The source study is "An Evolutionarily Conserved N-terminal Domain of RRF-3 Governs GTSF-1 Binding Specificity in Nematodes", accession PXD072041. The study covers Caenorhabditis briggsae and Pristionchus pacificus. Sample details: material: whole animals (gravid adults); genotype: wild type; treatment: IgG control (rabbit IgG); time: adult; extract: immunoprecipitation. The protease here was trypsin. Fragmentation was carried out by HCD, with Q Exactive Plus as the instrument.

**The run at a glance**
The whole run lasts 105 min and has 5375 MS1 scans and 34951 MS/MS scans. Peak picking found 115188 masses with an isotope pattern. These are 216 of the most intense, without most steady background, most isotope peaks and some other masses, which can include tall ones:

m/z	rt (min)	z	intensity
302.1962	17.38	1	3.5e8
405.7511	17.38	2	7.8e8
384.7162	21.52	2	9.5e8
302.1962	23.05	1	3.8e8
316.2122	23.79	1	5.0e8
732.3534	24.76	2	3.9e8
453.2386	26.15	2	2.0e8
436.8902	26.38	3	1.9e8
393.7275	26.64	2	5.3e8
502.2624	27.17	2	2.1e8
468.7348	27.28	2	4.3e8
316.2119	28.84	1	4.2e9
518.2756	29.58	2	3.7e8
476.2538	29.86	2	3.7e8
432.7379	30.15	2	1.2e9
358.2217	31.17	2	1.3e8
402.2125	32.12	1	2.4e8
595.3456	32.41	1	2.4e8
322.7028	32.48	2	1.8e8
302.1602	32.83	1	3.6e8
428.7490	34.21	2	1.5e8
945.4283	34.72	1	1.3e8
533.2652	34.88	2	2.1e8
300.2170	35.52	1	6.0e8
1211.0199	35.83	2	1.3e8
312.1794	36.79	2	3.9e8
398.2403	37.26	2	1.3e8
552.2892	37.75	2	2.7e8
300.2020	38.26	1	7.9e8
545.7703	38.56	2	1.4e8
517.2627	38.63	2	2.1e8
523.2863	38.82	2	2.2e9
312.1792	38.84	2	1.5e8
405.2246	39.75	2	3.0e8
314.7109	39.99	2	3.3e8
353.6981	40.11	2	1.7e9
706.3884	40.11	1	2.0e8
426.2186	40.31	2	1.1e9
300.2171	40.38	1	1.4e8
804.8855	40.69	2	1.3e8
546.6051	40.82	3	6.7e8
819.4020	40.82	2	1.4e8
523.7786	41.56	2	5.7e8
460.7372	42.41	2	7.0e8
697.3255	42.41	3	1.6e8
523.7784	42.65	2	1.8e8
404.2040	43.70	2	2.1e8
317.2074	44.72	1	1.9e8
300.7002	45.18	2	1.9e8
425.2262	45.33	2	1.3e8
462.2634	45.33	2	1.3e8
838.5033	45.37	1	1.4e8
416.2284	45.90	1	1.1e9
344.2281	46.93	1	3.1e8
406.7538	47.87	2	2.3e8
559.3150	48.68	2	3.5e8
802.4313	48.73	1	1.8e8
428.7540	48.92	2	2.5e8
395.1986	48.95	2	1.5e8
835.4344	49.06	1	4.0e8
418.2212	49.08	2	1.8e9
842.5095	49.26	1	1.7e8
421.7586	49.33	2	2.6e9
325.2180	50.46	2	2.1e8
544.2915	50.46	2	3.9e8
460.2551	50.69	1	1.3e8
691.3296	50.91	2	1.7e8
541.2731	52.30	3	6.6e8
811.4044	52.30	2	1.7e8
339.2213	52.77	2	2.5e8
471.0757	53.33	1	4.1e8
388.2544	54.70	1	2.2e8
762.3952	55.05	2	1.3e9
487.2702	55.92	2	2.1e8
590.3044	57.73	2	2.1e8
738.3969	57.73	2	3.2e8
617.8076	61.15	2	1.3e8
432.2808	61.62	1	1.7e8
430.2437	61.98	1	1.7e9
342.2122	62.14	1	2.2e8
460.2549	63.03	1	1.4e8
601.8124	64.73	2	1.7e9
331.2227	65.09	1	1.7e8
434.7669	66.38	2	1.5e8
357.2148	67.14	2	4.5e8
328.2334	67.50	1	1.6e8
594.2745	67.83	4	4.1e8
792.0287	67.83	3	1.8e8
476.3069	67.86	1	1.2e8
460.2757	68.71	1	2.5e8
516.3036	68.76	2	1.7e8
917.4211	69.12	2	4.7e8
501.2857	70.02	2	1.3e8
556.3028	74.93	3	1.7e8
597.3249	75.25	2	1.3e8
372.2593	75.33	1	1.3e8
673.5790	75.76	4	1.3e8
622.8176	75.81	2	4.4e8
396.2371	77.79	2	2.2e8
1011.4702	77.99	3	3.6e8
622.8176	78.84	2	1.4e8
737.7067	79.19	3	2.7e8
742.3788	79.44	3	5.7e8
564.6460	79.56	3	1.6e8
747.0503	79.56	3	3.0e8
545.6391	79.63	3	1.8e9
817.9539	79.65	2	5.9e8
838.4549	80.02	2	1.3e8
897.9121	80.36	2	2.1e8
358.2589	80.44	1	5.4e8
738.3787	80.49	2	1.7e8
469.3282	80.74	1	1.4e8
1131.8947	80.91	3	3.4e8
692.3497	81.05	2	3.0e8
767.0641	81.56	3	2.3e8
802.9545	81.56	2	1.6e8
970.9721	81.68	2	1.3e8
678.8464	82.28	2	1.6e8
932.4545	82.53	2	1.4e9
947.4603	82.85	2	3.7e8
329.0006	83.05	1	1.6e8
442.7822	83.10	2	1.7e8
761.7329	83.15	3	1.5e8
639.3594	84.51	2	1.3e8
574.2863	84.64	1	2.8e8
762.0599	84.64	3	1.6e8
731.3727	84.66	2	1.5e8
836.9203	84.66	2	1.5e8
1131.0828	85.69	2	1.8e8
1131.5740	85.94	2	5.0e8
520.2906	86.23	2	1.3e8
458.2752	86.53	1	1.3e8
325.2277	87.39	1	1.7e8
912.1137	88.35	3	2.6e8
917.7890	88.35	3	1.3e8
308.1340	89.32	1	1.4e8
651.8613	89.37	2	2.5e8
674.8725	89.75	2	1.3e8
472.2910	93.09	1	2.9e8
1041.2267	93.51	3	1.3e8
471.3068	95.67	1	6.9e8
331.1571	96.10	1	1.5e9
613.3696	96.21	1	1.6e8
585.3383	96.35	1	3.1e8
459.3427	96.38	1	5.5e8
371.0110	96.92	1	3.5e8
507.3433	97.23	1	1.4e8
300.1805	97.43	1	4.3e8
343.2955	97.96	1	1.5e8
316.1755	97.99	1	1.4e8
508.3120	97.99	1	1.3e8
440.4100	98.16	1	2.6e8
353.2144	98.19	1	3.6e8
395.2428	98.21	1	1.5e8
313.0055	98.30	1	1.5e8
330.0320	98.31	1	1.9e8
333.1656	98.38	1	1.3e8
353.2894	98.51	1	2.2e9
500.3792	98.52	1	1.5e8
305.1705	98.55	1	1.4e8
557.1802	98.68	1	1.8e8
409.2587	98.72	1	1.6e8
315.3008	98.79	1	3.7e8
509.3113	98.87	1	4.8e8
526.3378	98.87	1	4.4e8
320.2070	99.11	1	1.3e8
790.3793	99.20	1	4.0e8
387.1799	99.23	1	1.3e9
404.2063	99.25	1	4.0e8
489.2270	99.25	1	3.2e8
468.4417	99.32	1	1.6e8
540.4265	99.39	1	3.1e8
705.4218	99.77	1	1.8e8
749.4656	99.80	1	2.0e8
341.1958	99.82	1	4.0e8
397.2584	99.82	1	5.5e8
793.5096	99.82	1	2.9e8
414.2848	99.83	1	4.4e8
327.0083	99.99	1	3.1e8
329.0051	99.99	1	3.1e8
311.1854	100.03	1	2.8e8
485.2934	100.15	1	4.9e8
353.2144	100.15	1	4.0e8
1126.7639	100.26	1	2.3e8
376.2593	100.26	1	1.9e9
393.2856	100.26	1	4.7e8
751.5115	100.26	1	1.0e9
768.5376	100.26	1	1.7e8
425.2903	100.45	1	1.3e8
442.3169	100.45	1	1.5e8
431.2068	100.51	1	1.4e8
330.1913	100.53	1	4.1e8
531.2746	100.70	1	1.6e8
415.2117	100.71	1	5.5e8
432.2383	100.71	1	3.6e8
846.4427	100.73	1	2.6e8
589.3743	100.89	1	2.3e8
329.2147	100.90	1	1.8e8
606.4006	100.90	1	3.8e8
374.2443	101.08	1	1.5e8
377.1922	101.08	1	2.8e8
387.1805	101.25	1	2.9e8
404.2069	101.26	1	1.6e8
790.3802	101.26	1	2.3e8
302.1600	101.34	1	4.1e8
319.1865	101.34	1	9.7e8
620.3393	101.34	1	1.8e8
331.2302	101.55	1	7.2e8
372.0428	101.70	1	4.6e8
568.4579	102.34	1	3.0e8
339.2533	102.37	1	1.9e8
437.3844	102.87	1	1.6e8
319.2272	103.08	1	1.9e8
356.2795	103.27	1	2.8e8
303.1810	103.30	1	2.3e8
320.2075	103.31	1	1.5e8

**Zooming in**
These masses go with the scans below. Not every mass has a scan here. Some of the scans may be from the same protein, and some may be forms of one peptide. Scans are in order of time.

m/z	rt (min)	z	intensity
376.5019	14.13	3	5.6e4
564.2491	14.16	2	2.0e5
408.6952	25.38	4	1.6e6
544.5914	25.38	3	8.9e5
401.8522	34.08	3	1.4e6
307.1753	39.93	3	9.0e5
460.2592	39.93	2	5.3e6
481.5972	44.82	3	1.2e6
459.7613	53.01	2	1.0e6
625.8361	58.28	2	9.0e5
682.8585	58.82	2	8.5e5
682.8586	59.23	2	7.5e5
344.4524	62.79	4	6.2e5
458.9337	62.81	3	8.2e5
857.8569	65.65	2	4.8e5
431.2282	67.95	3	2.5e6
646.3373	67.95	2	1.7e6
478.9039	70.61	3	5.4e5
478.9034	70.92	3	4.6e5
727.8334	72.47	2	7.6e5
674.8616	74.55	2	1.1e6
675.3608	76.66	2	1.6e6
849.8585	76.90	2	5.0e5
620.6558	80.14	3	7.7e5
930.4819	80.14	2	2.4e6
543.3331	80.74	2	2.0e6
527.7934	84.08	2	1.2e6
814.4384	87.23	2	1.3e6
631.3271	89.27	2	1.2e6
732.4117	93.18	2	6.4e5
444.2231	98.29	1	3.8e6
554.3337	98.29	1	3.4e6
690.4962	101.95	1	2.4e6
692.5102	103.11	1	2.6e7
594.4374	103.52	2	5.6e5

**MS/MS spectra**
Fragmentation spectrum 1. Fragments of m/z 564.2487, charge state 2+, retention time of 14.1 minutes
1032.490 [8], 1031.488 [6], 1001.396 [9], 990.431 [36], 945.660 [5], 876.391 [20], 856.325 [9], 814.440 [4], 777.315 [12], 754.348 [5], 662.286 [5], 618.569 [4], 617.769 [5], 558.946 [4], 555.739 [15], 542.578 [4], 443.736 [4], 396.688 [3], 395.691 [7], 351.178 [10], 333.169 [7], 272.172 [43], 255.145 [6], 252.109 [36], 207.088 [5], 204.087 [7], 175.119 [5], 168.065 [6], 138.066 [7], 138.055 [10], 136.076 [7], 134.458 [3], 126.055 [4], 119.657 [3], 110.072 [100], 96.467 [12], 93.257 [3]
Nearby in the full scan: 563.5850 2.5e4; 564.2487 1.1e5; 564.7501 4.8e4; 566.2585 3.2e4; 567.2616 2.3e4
Assignments: Imm-H (110.072), y1 (175.119), b2 (252.109), y2-NH3 (255.145), y2 (272.172), b3-H2O (333.169), b3 (351.178), parent-NH3^2+ (555.739), y6 (777.315), b7 (856.325), y7 (876.391), y8 (990.431)
Best hit: HNVDC[Carbamidomethyl]TEPR
P(correct): 99%
Source protein: Lysine--tRNA ligase (WBGene00106999, A0A2A6B4U5, Pristionchus pacificus)

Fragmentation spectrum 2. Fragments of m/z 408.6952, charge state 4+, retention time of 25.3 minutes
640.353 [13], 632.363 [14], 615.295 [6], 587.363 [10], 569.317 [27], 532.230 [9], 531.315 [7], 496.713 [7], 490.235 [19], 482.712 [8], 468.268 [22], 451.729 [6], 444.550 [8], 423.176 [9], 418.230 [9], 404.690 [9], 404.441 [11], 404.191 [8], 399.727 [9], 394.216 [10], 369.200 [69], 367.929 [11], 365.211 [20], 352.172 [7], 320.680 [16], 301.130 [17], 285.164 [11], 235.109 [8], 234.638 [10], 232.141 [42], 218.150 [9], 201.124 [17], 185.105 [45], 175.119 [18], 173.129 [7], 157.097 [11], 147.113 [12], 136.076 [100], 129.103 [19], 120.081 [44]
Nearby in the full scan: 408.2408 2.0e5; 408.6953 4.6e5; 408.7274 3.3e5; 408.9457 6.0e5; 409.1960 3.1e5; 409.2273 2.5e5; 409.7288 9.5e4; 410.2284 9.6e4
Assignments: Imm-F (120.081), Imm-Y (136.076), internal TV-CO (173.129), y1 (175.119), y3^2+ (185.105), internal TV (201.124), y2 (232.141), y4^2+ (234.638), y5^2+ (285.164), b2 (301.130), y6^2+ (320.680), y3-NH3 (352.172), y13^4+ (367.929), y3 (369.200), y7^2+ (394.216), parent-H2O^4+ (404.191), parent-NH3^4+ (404.441), parent-NH3^4+ M+1 (404.690), b7^2+ (423.176), y12^3+ (444.550), y8^2+ (451.729), y4 (468.268), y13^3+ (490.235), b8^2+ (496.713), b9^2+ (532.230), y5 (569.317), b5 (615.295), y6 (640.353)
Best hit: YHKGEDDFATVHGR
P(correct): 99%
Source protein: Lysine--tRNA ligase (WBGene00106999, A0A2A6B4U5, Pristionchus pacificus)

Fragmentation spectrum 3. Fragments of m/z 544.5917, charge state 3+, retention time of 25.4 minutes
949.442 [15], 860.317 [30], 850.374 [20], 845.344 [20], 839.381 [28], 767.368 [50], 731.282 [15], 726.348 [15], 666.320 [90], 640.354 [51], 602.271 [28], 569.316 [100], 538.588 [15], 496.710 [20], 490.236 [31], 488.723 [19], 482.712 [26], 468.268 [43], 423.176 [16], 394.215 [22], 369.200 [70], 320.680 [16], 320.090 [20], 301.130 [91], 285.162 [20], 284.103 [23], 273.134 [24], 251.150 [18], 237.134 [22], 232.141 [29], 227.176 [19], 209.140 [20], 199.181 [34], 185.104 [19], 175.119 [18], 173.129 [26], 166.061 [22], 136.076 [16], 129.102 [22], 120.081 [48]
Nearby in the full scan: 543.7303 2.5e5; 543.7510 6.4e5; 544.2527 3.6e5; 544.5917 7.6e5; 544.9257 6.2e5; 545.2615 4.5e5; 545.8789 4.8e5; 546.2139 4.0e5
The same neutral mass as scan 2, in a different charge state and at about the same time. Recurring here: that scan's y3^2+, y4, y5, y5^2+, y6, y6^2+, y7^2+ and y13^3+.
Assignments: Imm-F (120.081), Imm-Y (136.076), y1 (175.119), y3^2+ (185.104), internal VH-CO (209.140), y2 (232.141), internal VH (237.134), a2 (273.134), y5^2+ (285.162), b2 (301.130), y6^2+ (320.680), y3 (369.200), y7^2+ (394.215), b7^2+ (423.176), y4 (468.268), y13^3+ (490.236), b8^2+ (496.710), parent-H2O^3+ (538.588), y5 (569.316), y11^2+ (602.271), y6 (640.354), y12^2+ (666.320), b7 (845.344)
Best hit: YHKGEDDFATVHGR
P(correct): 99%
Source protein: Lysine--tRNA ligase (WBGene00106999, A0A2A6B4U5, Pristionchus pacificus)

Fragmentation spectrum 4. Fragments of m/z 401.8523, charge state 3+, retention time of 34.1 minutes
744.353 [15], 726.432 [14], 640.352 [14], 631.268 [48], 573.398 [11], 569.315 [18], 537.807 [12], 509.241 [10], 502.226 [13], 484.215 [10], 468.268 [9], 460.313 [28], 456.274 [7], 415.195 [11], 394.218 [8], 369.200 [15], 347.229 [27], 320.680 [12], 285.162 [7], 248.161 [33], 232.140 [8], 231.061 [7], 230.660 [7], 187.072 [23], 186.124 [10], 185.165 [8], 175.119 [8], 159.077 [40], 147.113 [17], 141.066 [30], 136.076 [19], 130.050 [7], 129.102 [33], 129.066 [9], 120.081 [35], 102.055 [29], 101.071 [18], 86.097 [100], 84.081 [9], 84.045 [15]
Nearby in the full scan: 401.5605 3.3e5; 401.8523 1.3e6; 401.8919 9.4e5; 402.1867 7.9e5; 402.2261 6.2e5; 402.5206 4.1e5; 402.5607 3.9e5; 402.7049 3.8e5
Against scan 2, the neutral mass is about 428.22 Da lighter. The peaks in common include that scan's y2, y3, y4, y5, y5^2+, y6, y6^2+ and y7^2+.
Assignments: Imm-E-H2O (84.045), Imm-E (102.055), Imm-F (120.081), a2 (159.077), y1 (175.119), b2 (187.072), y2 (232.140), y5^2+ (285.162), y6^2+ (320.680), y3 (369.200), y7^2+ (394.218), y4 (468.268), y9^2+ (509.241), y5 (569.315), y6 (640.352)
Best hit: GEDDFATVHGR
P(correct): 99%
Source protein: Lysine--tRNA ligase (WBGene00106999, A0A2A6B4U5, Pristionchus pacificus)

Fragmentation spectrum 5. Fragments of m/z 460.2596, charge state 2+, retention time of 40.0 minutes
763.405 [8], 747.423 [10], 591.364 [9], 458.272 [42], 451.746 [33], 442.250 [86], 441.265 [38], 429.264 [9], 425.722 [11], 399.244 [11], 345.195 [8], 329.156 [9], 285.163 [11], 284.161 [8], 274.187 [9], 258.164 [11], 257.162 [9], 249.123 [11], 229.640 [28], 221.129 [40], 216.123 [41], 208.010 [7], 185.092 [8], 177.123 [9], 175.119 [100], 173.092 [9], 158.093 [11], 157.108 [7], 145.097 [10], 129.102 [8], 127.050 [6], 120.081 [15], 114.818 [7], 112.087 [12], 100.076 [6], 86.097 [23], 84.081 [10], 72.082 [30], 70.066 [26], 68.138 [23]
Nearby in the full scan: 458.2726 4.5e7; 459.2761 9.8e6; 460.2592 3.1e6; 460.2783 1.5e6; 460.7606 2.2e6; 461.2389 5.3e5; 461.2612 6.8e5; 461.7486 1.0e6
Assignments: Imm-V (72.082), Imm-L/I (86.097), Imm-R-NH3 (112.087), Imm-F (120.081), y1-H2O (157.108), y1-NH3 (158.093), y1 (175.119), b3 (329.156), b4 (442.250), parent-NH3^2+ (451.746), y5 (591.364), y7 (763.405)
Best hit: RGDIVGFR
P(correct): 95%
Source protein: Lysine--tRNA ligase (WBGene00106999, A0A2A6B4U5, Pristionchus pacificus)

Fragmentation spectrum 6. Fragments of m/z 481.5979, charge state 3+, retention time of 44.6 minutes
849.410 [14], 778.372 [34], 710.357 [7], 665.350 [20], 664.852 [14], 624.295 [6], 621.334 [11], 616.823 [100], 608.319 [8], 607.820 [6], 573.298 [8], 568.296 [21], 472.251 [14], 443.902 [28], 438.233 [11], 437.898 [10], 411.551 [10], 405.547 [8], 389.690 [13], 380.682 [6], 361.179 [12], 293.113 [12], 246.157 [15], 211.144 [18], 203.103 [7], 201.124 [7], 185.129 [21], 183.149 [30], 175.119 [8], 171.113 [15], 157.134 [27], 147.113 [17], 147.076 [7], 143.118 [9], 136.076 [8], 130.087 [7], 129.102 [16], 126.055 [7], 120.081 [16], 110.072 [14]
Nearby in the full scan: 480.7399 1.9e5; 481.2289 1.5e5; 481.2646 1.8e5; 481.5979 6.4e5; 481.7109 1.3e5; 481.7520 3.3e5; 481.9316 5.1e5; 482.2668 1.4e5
Assignments: Imm-H (110.072), y1 (175.119), a2 (183.149), b2 (211.144), y2 (246.157), y11^3+ (411.551), y12^3+ (443.902), y4 (472.251), y10^2+ (568.296), y5 (573.298), y11-H2O^2+ (607.820), y11-H2O^2+ M+1 (608.319), y11^2+ (616.823), y12^2+ (665.350), y6 (710.357)
Best hit: LPPPNTLHTPEAR
P(correct): 99%
Source protein: Lysine--tRNA ligase (WBGene00106999, A0A2A6B4U5, Pristionchus pacificus)

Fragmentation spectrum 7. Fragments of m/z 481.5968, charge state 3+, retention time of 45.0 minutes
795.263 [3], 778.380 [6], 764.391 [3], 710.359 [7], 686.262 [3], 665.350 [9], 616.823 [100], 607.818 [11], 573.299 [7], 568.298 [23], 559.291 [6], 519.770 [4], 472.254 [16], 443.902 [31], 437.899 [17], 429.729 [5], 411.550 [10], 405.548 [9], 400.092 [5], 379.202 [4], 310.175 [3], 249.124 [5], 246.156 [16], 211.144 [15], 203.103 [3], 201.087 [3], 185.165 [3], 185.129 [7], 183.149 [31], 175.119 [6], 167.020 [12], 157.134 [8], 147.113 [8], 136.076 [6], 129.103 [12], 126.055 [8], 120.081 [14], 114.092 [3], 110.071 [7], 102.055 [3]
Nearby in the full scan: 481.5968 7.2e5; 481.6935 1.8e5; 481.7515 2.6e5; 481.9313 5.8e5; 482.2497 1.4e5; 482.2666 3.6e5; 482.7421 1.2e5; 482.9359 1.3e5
The same precursor as scan 6 and at about the same time. Shared peaks include that scan's y4, y5, y6, y10^2+, y11^2+, y11^3+, y12^2+ and y12^3+.
Assignments: Imm-E (102.055), Imm-H (110.071), y1 (175.119), a2 (183.149), internal EA (201.087), b2 (211.144), y2 (246.156), y10^3+ (379.202), y11^3+ (411.550), y12^3+ (443.902), y4 (472.254), y9^2+ (519.770), y10-H2O^2+ (559.291), y10^2+ (568.298), y5 (573.299), y11-H2O^2+ (607.818), y11^2+ (616.823), y12^2+ (665.350), y6 (710.359)
Best hit: LPPPNTLHTPEAR
P(correct): 99%
Source protein: Lysine--tRNA ligase (WBGene00106999, A0A2A6B4U5, Pristionchus pacificus)

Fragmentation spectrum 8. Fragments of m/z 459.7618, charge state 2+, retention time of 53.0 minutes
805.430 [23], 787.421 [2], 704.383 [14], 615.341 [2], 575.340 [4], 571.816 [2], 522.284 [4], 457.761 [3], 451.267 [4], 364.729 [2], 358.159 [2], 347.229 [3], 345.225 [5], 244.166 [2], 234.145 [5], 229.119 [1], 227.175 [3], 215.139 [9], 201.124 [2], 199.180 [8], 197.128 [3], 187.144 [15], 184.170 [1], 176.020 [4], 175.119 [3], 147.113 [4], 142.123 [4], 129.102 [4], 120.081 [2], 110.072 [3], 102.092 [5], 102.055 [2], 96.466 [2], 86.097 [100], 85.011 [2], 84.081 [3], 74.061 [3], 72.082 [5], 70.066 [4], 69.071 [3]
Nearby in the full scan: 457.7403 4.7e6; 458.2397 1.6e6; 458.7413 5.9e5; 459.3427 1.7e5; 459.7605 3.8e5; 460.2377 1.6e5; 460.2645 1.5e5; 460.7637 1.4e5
Assignments: Imm-T (74.061), Imm-K-NH3 (84.081), Imm-L/I (86.097), Imm-E (102.055), y1-H2O (129.102), y1 (147.113), a2 (187.144), b2-H2O (197.128), internal LL-CO (199.180), internal LS (201.124), b2 (215.139), internal LL (227.175), internal DL (229.119), y2 (234.145), y3 (347.229), internal EDL (358.159), y5 (575.340), y6 (704.383), y7-H2O (787.421), y7 (805.430)
Best hit: ITEDLLSK
P(correct): 95%
Source protein: Lysine--tRNA ligase (WBGene00106999, A0A2A6B4U5, Pristionchus pacificus)

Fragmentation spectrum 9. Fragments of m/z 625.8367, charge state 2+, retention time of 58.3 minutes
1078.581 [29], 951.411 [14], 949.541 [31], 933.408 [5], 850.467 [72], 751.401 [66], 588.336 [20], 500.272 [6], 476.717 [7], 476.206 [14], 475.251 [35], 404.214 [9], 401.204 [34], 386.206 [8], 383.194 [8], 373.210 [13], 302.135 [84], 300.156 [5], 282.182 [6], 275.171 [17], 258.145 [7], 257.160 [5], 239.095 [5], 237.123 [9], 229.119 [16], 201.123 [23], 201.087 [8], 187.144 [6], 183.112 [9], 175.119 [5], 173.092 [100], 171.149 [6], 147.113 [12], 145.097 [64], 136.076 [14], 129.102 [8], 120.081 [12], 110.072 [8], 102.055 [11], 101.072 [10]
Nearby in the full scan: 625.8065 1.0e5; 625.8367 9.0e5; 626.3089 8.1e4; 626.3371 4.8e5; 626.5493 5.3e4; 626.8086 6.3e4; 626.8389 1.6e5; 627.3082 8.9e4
Assignments: Imm-Q (101.072), Imm-E (102.055), y1-H2O (129.102), Imm-Y (136.076), a2 (145.097), y1 (147.113), b2 (173.092), internal AE (201.087), internal EV-CO (201.123), internal EV (229.119), y2-H2O (257.160), y2-NH3 (258.145), y2 (275.171), internal AEV (300.156), b3 (302.135), a4 (373.210), b4-H2O (383.194), y3-H2O (386.206), b4 (401.204), y3 (404.214), y4 (475.251), b5 (500.272), y5 (588.336), y6 (751.401), y7 (850.467), y8 (949.541), y9 (1078.581)
Best hit: TAEVVYIAEQK
P(correct): 99%
Source protein: DIS3-like exonuclease 2 (WBGene00304991, A0A8R1Z4K2, Pristionchus pacificus)

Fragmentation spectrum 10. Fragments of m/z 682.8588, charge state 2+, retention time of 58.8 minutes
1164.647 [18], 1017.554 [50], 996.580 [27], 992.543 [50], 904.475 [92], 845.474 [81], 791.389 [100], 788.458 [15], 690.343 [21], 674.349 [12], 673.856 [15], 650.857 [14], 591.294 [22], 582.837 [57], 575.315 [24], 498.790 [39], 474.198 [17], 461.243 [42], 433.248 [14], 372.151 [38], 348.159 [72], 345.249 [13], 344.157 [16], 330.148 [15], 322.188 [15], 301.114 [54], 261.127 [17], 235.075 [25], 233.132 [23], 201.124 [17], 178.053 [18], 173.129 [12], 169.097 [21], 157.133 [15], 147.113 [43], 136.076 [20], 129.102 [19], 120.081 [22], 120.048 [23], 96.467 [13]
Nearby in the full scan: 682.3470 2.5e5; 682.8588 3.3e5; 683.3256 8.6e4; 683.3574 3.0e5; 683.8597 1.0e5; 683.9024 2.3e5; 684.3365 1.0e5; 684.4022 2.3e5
Assignments: y1-H2O (129.102), y1 (147.113), a2 (173.129), b2 (201.124), internal M[Oxidation]I-CO (233.132), internal SM[Oxidation] (235.075), internal M[Oxidation]I (261.127), b3-H2O (330.148), b3 (348.159), a4 (433.248), b4 (461.243), y5 (575.315), parent-CH4SO^2+ (650.857), parent-H2O^2+ (673.856), parent-NH3^2+ (674.349), y6 (690.343), y7 (791.389), y8 (904.475), y9 (1017.554)
Best hit: LSM[Oxidation]ILTDSNNIK
P(correct): 99%
Source protein: Lysine--tRNA ligase (WBGene00106999, A0A2A6B4U5, Pristionchus pacificus)

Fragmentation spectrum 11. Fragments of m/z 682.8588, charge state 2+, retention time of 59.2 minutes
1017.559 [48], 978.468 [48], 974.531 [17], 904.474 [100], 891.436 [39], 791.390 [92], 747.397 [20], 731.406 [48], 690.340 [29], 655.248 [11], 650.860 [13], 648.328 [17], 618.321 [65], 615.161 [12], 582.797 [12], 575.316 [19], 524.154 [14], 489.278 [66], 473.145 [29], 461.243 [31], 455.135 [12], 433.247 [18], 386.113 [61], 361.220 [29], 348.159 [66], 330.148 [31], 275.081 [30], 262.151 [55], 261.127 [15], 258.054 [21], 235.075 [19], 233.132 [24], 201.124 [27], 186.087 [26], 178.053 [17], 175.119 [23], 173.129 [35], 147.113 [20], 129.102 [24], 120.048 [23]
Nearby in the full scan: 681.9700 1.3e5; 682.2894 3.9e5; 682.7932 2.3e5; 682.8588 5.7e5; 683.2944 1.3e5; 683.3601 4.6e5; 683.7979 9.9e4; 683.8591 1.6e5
The same precursor as scan 10 and at about the same time. Shared peaks include scan 10's b3, b4, y1, y5, y6, y7, y8 and y9.
Assignments: y1-H2O (129.102), y1 (147.113), a2 (173.129), b2 (201.124), b3-H2O (330.148), b3 (348.159), a4 (433.247), b4 (461.243), y5 (575.316), y10^2+ (582.797), parent-CH4SO^2+ (650.860), y6 (690.340), y7 (791.390), y8 (904.474), y9 (1017.559)
Best hit: LSM[Oxidation]ILTDSNNIK
P(correct): 99%
Source protein: Lysine--tRNA ligase (WBGene00106999, A0A2A6B4U5, Pristionchus pacificus)

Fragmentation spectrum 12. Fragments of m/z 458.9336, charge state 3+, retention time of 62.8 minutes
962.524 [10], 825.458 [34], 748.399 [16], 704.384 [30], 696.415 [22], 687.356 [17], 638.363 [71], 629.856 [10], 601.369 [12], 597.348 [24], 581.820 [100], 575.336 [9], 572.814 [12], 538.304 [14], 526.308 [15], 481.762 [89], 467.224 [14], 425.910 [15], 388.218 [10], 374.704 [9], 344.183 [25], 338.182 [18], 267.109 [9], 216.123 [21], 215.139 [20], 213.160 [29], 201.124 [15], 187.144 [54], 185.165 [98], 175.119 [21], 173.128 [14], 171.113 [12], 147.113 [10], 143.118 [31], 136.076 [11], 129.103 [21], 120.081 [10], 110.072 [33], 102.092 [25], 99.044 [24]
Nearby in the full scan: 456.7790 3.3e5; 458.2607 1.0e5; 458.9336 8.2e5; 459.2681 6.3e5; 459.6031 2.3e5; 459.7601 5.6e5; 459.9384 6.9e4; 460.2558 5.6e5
Assignments: Imm-H (110.072), internal VA-CO (143.118), internal VA (171.113), internal LS-CO (173.128), y1 (175.119), a2 (185.165), internal LS (201.124), b2 (213.160), internal HE (267.109), internal SLH (338.182), y10^3+ (388.218), y11^3+ (425.910), internal SLHE (467.224), y8^2+ (481.762), y4 (526.308), y9^2+ (538.304), y10-H2O^2+ (572.814), y10^2+ (581.820), y5 (597.348), y11^2+ (638.363), y6 (696.415), y7 (825.458), y8 (962.524)
Best hit: VLSLHEVATHLR
P(correct): 99%
Source protein: DIS3-like exonuclease 2 (WBGene00304991, A0A8R1Z4K2, Pristionchus pacificus)

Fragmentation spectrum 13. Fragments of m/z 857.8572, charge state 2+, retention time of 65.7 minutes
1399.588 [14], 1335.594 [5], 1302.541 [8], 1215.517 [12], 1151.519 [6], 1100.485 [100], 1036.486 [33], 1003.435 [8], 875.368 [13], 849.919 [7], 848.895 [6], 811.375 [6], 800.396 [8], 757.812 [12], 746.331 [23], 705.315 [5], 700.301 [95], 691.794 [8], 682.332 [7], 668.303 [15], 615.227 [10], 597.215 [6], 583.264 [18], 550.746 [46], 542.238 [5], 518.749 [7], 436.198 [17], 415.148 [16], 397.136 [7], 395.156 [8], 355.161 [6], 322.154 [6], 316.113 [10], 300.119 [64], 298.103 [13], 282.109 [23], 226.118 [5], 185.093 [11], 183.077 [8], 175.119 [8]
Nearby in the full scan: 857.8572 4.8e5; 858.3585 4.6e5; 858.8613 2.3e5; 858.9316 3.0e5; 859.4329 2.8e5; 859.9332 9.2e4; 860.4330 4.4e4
Assignments: y1 (175.119), b2-H2O (183.077), internal PS (185.093), internal PQ (226.118), internal DPS-H2O (282.109), b3-H2O (298.103), internal DPS (300.119), b3 (316.113), y2 (322.154), internal PQE (355.161), b4-H2O (395.156), internal DPSD (415.148), y3 (436.198), y8-CH4SO^2+ (518.749), y8-NH3^2+ (542.238), y8^2+ (550.746), y4 (583.264), b6-H2O (597.215), b6 (615.227), y11-CH4SO^2+ (668.303), y5-CH4SO (682.332), y11-NH3^2+ (691.794), y11^2+ (700.301), y5 (746.331), y12^2+ (757.812), y6-CH4SO (811.375), y6 (875.368), y7 (1003.435), y8-CH4SO (1036.486), y8 (1100.485), y9-CH4SO (1151.519), y9 (1215.517), y10 (1302.541), y11-CH4SO (1335.594), y11 (1399.588)
Best hit: EADPSDPQEYFNM[Oxidation]R
P(correct): 99%
Source protein: Lysine--tRNA ligase (WBGene00106999, A0A2A6B4U5, Pristionchus pacificus)

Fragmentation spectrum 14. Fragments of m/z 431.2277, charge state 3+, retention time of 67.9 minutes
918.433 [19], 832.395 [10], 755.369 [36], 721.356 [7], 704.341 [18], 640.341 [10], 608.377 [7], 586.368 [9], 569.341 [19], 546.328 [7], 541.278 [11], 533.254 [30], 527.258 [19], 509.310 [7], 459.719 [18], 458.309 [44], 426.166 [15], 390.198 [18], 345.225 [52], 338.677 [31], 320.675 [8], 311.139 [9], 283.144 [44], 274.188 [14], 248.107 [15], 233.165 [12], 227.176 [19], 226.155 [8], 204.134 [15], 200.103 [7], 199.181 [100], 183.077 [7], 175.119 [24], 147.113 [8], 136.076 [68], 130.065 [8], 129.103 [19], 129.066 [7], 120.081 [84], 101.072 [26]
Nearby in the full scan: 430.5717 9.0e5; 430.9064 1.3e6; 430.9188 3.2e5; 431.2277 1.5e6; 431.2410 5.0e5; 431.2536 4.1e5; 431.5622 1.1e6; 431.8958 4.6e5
Assignments: Imm-F (120.081), y1-H2O (129.103), Imm-Y (136.076), y1 (147.113), a2 (199.181), y2 (204.134), b2 (227.176), internal FY-CO (283.144), internal FY (311.139), y6^2+ (320.675), y4 (390.198), internal FYD (426.166), y8^2+ (459.719), y5 (527.258), y9^2+ (533.254), y6 (640.341), y7 (755.369), y8 (918.433)
Best hit: LIFYDIHGEGK
P(correct): 99%
Source protein: Lysine--tRNA ligase (WBGene00106999, A0A2A6B4U5, Pristionchus pacificus)
Probable second peptide in the scan: KPEWYQIAVR/3 at m/z 430.57, with y1 (175.119), b2 (226.155), y2 (274.188), y3 (345.225), y4 (458.309), b4 (541.278), y5 (586.368), b5 (704.341), b6 (832.395)

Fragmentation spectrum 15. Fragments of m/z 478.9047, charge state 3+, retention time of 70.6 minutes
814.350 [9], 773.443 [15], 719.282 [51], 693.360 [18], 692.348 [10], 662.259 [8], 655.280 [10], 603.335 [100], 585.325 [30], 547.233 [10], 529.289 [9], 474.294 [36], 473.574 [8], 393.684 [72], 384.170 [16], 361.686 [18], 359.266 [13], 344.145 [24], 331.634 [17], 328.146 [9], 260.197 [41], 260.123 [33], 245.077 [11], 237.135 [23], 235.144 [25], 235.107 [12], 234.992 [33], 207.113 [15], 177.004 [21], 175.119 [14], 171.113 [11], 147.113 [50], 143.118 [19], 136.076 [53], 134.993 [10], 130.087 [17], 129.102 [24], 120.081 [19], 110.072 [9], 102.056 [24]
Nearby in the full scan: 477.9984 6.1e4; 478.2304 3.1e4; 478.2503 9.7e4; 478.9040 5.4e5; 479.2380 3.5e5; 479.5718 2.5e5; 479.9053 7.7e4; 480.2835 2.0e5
Assignments: Imm-E (102.056), Imm-H (110.072), y1-H2O (129.102), y1-NH3 (130.087), Imm-Y (136.076), internal GL-CO (143.118), y1 (147.113), internal GL (171.113), b2 (237.135), internal ED (245.077), y2 (260.197), b5^2+ (331.634), internal EDV (344.145), y3 (359.266), b3 (384.170), y4 (474.294), b4 (547.233), y5-H2O (585.325), y5 (603.335), b6-CH4SO (655.280), b5 (662.259), b6 (719.282), y7 (773.443), b7-H2O (814.350)
Best hit: VHM[Oxidation]YDGLEDVLK
P(correct): 99%
Source protein: Lysine--tRNA ligase (WBGene00106999, A0A2A6B4U5, Pristionchus pacificus)

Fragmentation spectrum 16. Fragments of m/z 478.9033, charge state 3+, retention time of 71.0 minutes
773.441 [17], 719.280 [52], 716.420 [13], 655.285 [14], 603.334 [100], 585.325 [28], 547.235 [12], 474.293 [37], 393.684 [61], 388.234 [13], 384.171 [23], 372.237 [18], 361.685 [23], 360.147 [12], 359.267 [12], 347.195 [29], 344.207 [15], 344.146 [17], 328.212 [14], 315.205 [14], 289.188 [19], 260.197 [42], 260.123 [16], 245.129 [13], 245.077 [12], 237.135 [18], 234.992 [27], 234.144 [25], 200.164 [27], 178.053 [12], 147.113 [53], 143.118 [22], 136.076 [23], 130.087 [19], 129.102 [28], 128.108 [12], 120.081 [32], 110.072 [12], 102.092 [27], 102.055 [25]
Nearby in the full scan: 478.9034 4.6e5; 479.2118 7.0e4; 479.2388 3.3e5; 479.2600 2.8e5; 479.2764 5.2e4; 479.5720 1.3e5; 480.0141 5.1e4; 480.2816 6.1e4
Same precursor as scan 15 and at about the same time. The peaks in common include scan 15's b4, b6, y1, y2, y3, y4, y5 and y7.
Assignments: Imm-E (102.055), Imm-H (110.072), y1-H2O (129.102), y1-NH3 (130.087), Imm-Y (136.076), y1 (147.113), b2 (237.135), internal ED (245.077), y2 (260.197), internal EDV (344.146), y3 (359.267), b6^2+ (360.147), b3 (384.171), y4 (474.293), b4 (547.235), y5-H2O (585.325), y5 (603.334), b6-CH4SO (655.285), y6 (716.420), b6 (719.280), y7 (773.441)
Best hit: VHM[Oxidation]YDGLEDVLK
P(correct): 99%
Source protein: Lysine--tRNA ligase (WBGene00106999, A0A2A6B4U5, Pristionchus pacificus)

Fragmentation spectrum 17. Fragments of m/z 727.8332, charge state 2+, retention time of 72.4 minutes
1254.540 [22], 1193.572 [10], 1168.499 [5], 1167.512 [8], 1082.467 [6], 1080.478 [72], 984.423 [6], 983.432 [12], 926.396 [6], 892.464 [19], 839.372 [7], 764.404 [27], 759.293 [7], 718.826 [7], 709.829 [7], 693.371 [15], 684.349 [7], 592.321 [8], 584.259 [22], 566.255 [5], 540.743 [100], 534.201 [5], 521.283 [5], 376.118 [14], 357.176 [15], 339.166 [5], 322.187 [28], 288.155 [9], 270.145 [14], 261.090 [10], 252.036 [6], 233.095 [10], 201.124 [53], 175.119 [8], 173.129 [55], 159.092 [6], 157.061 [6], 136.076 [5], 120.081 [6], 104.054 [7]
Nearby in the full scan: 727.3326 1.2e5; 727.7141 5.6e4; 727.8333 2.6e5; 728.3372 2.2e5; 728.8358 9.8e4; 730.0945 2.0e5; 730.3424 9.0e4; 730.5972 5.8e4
Assignments: Imm-M (104.054), Imm-F (120.081), Imm-W (159.092), y1 (175.119), a2 (233.095), b2 (261.090), b3 (376.118), y4 (521.283), y5 (592.321), y6 (693.371), y7 (764.404), y8 (892.464), y10 (1193.572)
Best hit: MEDWQATAQFAR at M+1
P(correct): 99%
Source protein: DIS3-like exonuclease 2 (WBGene00304991, A0A8R1Z4K2, Pristionchus pacificus)

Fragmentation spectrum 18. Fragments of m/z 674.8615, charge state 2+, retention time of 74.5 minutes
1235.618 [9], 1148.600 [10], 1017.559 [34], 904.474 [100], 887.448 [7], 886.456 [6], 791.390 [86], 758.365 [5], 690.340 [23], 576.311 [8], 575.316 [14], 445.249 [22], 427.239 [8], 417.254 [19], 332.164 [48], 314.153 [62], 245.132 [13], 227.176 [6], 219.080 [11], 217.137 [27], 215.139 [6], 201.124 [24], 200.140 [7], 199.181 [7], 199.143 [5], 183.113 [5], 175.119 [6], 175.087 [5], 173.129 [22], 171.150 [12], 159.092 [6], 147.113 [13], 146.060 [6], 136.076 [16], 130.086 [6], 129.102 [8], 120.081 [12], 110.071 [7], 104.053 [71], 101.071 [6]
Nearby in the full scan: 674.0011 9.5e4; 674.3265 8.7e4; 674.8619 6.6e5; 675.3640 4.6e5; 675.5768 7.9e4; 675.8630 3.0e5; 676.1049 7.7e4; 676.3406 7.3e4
Relative to scan 10, this peptide measures about 15.99 Da lighter. The peaks in common include that scan's b2, y1, y5, y6, y7, y8 and y9. Moved by the same mass: that scan's b3 to 332.164, b4 to 445.249.
Assignments: Imm-M (104.053), y1-H2O (129.102), y1-NH3 (130.086), y1 (147.113), a2 (173.129), b2-H2O (183.113), internal IL-CO (199.181), b2 (201.124), internal LT (215.139), internal MI-CO (217.137), internal SM (219.080), internal IL (227.176), internal MI (245.132), b3-H2O (314.153), b3 (332.164), a4 (417.254), b4-H2O (427.239), b4 (445.249), y5 (575.316), y6 (690.340), y7 (791.390), y8-H2O (886.456), y8-NH3 (887.448), y8 (904.474), y9 (1017.559), y10 (1148.600)
Best hit: LSMILTDSNNIK
P(correct): 99%
Source protein: Lysine--tRNA ligase (WBGene00106999, A0A2A6B4U5, Pristionchus pacificus)

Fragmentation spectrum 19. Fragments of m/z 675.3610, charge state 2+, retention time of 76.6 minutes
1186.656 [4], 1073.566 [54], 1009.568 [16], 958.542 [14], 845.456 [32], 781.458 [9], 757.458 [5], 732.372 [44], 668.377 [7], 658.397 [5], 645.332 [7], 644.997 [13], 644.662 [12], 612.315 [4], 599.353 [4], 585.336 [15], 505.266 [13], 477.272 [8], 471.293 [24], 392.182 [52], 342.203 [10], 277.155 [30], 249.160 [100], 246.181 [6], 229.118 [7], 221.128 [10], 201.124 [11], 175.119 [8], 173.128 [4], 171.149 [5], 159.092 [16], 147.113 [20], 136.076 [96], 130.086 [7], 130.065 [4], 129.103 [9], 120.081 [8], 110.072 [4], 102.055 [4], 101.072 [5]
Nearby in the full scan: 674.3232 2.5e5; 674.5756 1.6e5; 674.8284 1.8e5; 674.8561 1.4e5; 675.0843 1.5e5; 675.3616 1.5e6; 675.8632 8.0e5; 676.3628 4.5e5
Assignments: Imm-Q (101.072), y1-H2O (129.103), y1-NH3 (130.086), Imm-Y (136.076), y1 (147.113), internal LD-CO (201.124), internal LD (229.118), y2 (246.181), a2 (249.160), b2 (277.155), internal LDL (342.203), b3 (392.182), y4 (471.293), a4 (477.272), b4 (505.266), y5 (585.336), y6-CH4SO (668.377), y6 (732.372), y7-CH4SO (781.458), y7 (845.456), y8 (958.542), y9-CH4SO (1009.568), y9 (1073.566), y10 (1186.656)
Best hit: YLDLIM[Oxidation]NPQVK
P(correct): 99%
Source protein: Lysine--tRNA ligase (WBGene00106999, A0A2A6B4U5, Pristionchus pacificus)

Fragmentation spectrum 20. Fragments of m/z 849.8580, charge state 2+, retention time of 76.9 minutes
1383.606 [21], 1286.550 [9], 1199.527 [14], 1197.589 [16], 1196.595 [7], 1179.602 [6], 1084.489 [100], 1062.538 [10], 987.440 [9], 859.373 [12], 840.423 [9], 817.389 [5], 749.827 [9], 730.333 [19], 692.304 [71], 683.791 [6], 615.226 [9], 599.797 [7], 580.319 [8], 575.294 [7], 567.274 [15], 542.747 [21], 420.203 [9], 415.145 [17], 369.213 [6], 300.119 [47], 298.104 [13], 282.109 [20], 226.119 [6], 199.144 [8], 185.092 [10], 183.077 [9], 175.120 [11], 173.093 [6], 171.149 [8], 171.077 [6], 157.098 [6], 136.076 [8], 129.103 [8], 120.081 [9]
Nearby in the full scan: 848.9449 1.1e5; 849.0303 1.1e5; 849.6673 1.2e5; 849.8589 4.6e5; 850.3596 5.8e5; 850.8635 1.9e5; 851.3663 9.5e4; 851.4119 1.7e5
Against scan 13, the neutral mass is about 16.00 Da lighter. Shared peaks include that scan's b6 and y1. Moved by the same mass: that scan's y3 to 420.203, y4 to 567.274, y5 to 730.333, y6 to 859.373, y7 to 987.440.
Assignments: Imm-F (120.081), Imm-Y (136.076), internal PS-CO (157.098), a2 (173.093), y1 (175.120), b2-H2O (183.077), internal PS (185.092), internal PQ (226.119), internal DPS-H2O (282.109), b3-H2O (298.104), internal DPS (300.119), internal DPSD (415.145), y3 (420.203), y8^2+ (542.747), y4 (567.274), b6 (615.226), y11-NH3^2+ (683.791), y11^2+ (692.304), y5 (730.333), y12^2+ (749.827), y6 (859.373), y7 (987.440), y8 (1084.489), y9 (1199.527), y10 (1286.550), y11 (1383.606)
Best hit: EADPSDPQEYFNMR
P(correct): 99%
Source protein: Lysine--tRNA ligase (WBGene00106999, A0A2A6B4U5, Pristionchus pacificus)

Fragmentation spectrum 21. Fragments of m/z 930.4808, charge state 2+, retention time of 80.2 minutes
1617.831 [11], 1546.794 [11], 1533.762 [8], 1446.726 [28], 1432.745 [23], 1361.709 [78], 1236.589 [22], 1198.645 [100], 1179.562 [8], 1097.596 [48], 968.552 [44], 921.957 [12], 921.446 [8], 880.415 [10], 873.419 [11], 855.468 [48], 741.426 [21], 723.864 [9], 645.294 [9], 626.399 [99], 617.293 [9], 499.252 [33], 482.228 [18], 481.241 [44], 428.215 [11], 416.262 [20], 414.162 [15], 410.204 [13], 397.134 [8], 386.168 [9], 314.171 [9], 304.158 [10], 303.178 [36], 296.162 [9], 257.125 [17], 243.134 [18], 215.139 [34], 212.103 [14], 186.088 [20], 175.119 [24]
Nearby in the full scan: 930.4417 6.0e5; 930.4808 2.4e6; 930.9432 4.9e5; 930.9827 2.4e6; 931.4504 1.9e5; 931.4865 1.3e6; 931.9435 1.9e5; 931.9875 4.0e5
Assignments: y1 (175.119), internal AN (186.088), a2 (215.139), b2 (243.134), internal ANA (257.125), b3-H2O (296.162), y2 (303.178), b3 (314.171), b4-H2O (410.204), y3 (416.262), b4 (428.215), b5-H2O (481.241), b5-NH3 (482.228), b5 (499.252), y5 (626.399), b6-NH3 (645.294), y6 (741.426), y7 (855.468), y8 (968.552), y9 (1097.596), y10 (1198.645), y11 (1361.709), y12 (1432.745), y13 (1546.794), y14 (1617.831)
Best hit: EIANAYTELNDPIIQR
P(correct): 99%
Source protein: Lysine--tRNA ligase (WBGene00106999, A0A2A6B4U5, Pristionchus pacificus)

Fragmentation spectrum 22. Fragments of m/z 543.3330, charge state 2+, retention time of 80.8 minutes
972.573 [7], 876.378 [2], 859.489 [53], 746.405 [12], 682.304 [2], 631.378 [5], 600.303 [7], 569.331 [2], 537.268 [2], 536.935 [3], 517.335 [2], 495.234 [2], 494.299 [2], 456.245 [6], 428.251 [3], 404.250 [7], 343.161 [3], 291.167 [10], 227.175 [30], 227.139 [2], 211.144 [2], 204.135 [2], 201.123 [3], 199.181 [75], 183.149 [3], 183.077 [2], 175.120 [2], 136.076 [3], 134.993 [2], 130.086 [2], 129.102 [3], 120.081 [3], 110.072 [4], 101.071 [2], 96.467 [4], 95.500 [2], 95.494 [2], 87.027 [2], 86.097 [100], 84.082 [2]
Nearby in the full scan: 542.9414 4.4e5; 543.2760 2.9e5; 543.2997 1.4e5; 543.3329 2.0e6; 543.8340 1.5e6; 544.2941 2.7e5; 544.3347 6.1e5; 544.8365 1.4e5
Assignments: Imm-K-NH3 (84.082), Imm-L/I (86.097), y1-H2O (129.102), y1-NH3 (130.086), a2 (199.181), internal IS (201.123), y2 (204.135), b2 (227.175), y3 (291.167), internal LDN (343.161), y4 (404.250), internal NIIS (428.251), internal ILDN (456.245), y5 (517.335), b5 (569.331), y6 (631.378), y7 (746.405), y8 (859.489), y9 (972.573)
Best hit: IILDNIISGK
P(correct): 99%
Source protein: Peptidase (WBGene00098664, A0A2A6CR32, Pristionchus pacificus)

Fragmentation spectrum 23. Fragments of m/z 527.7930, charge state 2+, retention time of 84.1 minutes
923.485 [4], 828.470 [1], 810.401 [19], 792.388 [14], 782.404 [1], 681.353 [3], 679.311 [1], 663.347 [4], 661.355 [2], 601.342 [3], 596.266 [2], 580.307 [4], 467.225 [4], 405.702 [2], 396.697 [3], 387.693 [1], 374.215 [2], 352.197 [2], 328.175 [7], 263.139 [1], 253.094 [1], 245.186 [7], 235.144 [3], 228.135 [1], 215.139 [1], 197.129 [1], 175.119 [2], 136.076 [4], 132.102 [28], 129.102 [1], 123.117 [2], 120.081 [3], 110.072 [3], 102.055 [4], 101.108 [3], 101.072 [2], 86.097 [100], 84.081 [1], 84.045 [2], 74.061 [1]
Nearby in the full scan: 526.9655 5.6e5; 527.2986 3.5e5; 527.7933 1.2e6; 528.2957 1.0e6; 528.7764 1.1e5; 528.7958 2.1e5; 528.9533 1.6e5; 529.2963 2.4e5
Assignments: a1 (74.061), Imm-E-H2O (84.045), Imm-L/I (86.097), Imm-E (102.055), Imm-H (110.072), y1 (132.102), b2-H2O (197.129), b2 (215.139), y2 (245.186), internal HD (253.094), b3 (352.197), b7-H2O^2+ (396.697), b7^2+ (405.702), b4 (467.225), b5 (580.307), b6-H2O (663.347), b6 (681.353), a7 (782.404), b7-H2O (792.388), b7 (810.401), b8 (923.485)
Best hit: TLHDLTEIL
P(correct): 99%
Source protein: DIS3-like exonuclease 2 (WBGene00304991, A0A8R1Z4K2, Pristionchus pacificus)

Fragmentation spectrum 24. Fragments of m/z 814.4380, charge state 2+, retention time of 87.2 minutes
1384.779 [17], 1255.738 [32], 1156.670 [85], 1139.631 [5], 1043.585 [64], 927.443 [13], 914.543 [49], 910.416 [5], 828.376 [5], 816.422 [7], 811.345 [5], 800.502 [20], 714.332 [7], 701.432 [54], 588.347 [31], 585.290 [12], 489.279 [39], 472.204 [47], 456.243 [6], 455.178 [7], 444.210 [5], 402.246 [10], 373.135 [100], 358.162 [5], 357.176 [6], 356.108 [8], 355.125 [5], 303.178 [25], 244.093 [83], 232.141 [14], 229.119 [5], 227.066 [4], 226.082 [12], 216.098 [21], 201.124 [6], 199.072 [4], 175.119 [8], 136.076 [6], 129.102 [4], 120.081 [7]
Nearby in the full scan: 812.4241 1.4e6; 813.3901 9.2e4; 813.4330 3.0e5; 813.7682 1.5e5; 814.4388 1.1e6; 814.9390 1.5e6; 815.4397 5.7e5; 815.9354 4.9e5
Assignments: y1 (175.119), internal EV-CO (201.124), a2 (216.098), b2-H2O (226.082), b2-NH3 (227.066), internal EV (229.119), y2 (232.141), b2 (244.093), y3 (303.178), b3-H2O (355.125), b3-NH3 (356.108), internal LEN (357.176), internal EEV (358.162), b3 (373.135), y4 (402.246), a4 (444.210), b4-NH3 (455.178), internal VLEN (456.243), b4 (472.204), y5 (489.279), b5 (585.290), y6 (588.347), y7 (701.432), b6 (714.332), y8 (800.502), b7-NH3 (811.345), b7 (828.376), b8-NH3 (910.416), y9 (914.543), b8 (927.443), y10 (1043.585), y11 (1156.670), y12 (1255.738), y13 (1384.779)
Best hit: NEEVLENVIVSVAGR
P(correct): 99%
Source protein: Lysine--tRNA ligase (WBGene00106999, A0A2A6B4U5, Pristionchus pacificus)

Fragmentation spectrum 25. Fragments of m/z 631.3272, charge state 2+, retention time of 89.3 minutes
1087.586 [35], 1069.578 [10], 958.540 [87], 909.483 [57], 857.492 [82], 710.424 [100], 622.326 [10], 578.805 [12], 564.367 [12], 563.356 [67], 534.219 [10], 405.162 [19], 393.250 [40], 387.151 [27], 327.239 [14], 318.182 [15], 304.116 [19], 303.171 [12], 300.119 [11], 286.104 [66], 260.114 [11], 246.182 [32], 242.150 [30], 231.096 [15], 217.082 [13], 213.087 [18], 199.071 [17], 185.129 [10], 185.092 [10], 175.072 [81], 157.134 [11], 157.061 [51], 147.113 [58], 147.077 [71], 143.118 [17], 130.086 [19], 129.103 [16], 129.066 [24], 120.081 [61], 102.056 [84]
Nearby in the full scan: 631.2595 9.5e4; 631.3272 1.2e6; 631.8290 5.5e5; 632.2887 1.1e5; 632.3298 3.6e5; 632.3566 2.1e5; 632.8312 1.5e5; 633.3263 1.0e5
Assignments: Imm-E (102.056), Imm-F (120.081), y1-H2O (129.103), y1-NH3 (130.086), a2 (147.077), y1 (147.113), b2-H2O (157.061), b2 (175.072), internal SE-H2O (199.071), internal ET-H2O (213.087), internal SE (217.082), internal ET (231.096), y2 (246.182), b3-H2O (286.104), b3 (304.116), internal FGL (318.182), b4-H2O (387.151), y3 (393.250), b4 (405.162), b5-H2O (534.219), y5 (563.356), y10-H2O^2+ (578.805), parent-H2O^2+ (622.326), y6 (710.424), y7 (857.492), y8 (958.540), y9-H2O (1069.578), y9 (1087.586)
Best hit: SSETFFGLFVK
P(correct): 99%
Source protein: DIS3-like exonuclease 2 (WBGene00304991, A0A8R1Z4K2, Pristionchus pacificus)

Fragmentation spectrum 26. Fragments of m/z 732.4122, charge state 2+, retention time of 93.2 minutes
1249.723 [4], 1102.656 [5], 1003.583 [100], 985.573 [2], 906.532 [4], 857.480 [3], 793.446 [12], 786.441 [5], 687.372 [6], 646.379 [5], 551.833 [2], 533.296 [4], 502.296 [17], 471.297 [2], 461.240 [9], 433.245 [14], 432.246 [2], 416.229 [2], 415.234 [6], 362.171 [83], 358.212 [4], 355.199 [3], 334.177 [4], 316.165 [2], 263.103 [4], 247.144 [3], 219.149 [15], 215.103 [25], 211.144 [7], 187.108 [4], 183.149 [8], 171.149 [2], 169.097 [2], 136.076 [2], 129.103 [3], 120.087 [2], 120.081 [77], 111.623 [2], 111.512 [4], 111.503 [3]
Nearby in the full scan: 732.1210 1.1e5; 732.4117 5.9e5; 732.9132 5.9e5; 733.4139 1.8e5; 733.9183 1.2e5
Assignments: Imm-F (120.081), y1-H2O (129.103), internal PI-CO (183.149), a2 (187.108), internal PI (211.144), b2 (215.103), internal FV-CO (219.149), internal FV (247.144), internal DF (263.103), a3 (334.177), internal PIF (358.212), b3 (362.171), y4 (432.246), a4 (433.245), b4 (461.240), internal PIFL (471.297), y9^2+ (502.296), y5 (533.296), y10^2+ (551.833), y6 (646.379), internal PIFLTD (687.372), y7 (793.446), y8 (906.532), y9-H2O (985.573), y9 (1003.583), y10 (1102.656), y11 (1249.723)
Best hit: VDFVPIFLTDVAK
P(correct): 99%
Source protein: Acetyl-CoA deacylase (WBGene00103629, A0A2A6CRR9, Pristionchus pacificus)

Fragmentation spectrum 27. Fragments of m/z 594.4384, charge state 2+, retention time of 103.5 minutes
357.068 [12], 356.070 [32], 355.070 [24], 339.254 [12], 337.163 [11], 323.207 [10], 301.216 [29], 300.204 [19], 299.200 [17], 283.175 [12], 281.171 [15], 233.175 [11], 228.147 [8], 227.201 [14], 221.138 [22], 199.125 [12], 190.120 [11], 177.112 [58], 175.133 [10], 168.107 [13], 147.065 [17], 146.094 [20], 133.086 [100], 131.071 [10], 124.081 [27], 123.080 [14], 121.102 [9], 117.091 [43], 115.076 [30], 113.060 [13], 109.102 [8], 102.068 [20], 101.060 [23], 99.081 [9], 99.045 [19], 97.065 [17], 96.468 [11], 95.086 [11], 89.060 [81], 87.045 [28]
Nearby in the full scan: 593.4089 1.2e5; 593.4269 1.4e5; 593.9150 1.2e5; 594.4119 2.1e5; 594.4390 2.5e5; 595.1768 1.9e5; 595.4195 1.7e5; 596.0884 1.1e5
Assignments: no assignments
Best hit: unidentified

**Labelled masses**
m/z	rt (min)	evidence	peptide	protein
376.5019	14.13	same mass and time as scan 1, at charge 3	HNVDC[Carbamidomethyl]TEPR	Lysine--tRNA ligase (A0A2A6B4U5)
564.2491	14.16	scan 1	HNVDC[Carbamidomethyl]TEPR	Lysine--tRNA ligase (A0A2A6B4U5)
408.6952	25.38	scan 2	YHKGEDDFATVHGR	Lysine--tRNA ligase (A0A2A6B4U5)
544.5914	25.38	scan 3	YHKGEDDFATVHGR	Lysine--tRNA ligase (A0A2A6B4U5)
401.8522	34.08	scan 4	GEDDFATVHGR	Lysine--tRNA ligase (A0A2A6B4U5)
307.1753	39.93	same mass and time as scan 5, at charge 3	RGDIVGFR	Lysine--tRNA ligase (A0A2A6B4U5)
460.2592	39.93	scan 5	RGDIVGFR	Lysine--tRNA ligase (A0A2A6B4U5)
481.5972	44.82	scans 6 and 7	LPPPNTLHTPEAR	Lysine--tRNA ligase (A0A2A6B4U5)
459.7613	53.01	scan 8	ITEDLLSK	Lysine--tRNA ligase (A0A2A6B4U5)
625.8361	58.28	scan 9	TAEVVYIAEQK	DIS3-like exonuclease 2 (A0A8R1Z4K2)
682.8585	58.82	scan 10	LSM[Oxidation]ILTDSNNIK	Lysine--tRNA ligase (A0A2A6B4U5)
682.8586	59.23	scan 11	LSM[Oxidation]ILTDSNNIK	Lysine--tRNA ligase (A0A2A6B4U5)
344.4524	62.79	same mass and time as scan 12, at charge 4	VLSLHEVATHLR	DIS3-like exonuclease 2 (A0A8R1Z4K2)
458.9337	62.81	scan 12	VLSLHEVATHLR	DIS3-like exonuclease 2 (A0A8R1Z4K2)
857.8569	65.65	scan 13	EADPSDPQEYFNM[Oxidation]R	Lysine--tRNA ligase (A0A2A6B4U5)
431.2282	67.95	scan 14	LIFYDIHGEGK	Lysine--tRNA ligase (A0A2A6B4U5)
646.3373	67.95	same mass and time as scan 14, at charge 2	LIFYDIHGEGK	Lysine--tRNA ligase (A0A2A6B4U5)
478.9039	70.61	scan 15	VHM[Oxidation]YDGLEDVLK	Lysine--tRNA ligase (A0A2A6B4U5)
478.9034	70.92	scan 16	VHM[Oxidation]YDGLEDVLK	Lysine--tRNA ligase (A0A2A6B4U5)
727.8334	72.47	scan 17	MEDWQATAQFAR at M+1	DIS3-like exonuclease 2 (A0A8R1Z4K2)
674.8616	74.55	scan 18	LSMILTDSNNIK	Lysine--tRNA ligase (A0A2A6B4U5)
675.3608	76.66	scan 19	YLDLIM[Oxidation]NPQVK	Lysine--tRNA ligase (A0A2A6B4U5)
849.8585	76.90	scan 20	EADPSDPQEYFNMR	Lysine--tRNA ligase (A0A2A6B4U5)
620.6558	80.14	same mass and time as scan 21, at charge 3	EIANAYTELNDPIIQR	Lysine--tRNA ligase (A0A2A6B4U5)
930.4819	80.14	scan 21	EIANAYTELNDPIIQR	Lysine--tRNA ligase (A0A2A6B4U5)
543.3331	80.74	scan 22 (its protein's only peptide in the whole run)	IILDNIISGK	Peptidase (A0A2A6CR32) (rests on one peptide)
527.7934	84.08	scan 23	TLHDLTEIL	DIS3-like exonuclease 2 (A0A8R1Z4K2)
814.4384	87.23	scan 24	NEEVLENVIVSVAGR	Lysine--tRNA ligase (A0A2A6B4U5)
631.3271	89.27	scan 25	SSETFFGLFVK	DIS3-like exonuclease 2 (A0A8R1Z4K2)
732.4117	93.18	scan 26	VDFVPIFLTDVAK	Acetyl-CoA deacylase (A0A2A6CRR9)
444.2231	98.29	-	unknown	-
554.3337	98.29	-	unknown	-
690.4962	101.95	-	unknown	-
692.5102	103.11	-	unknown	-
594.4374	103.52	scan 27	unknown	-

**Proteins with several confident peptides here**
- Scans 1, 2, 3, 4, 5, 6, 7, 8, 10, 11, 13, 14, 15, 16, 18, 19, 20, 21 and 24: 13 peptides of Lysine--tRNA ligase (WBGene00106999, A0A2A6B4U5, Pristionchus pacificus). These scans cover residues 47-60, 97-111, 122-132, 142-155, 158-165, 211-221, 333-340, 359-370, 373-385, 395-403, 459-474 and 519-530 of its 557 residues.
- Scans 9, 12, 17, 23 and 25: 5 peptides of DIS3-like exonuclease 2 (WBGene00304991, A0A8R1Z4K2, Pristionchus pacificus). These scans cover residues 611-621, 680-691, 912-923, 1136-1146 and 1251-1259 of its 1259 residues.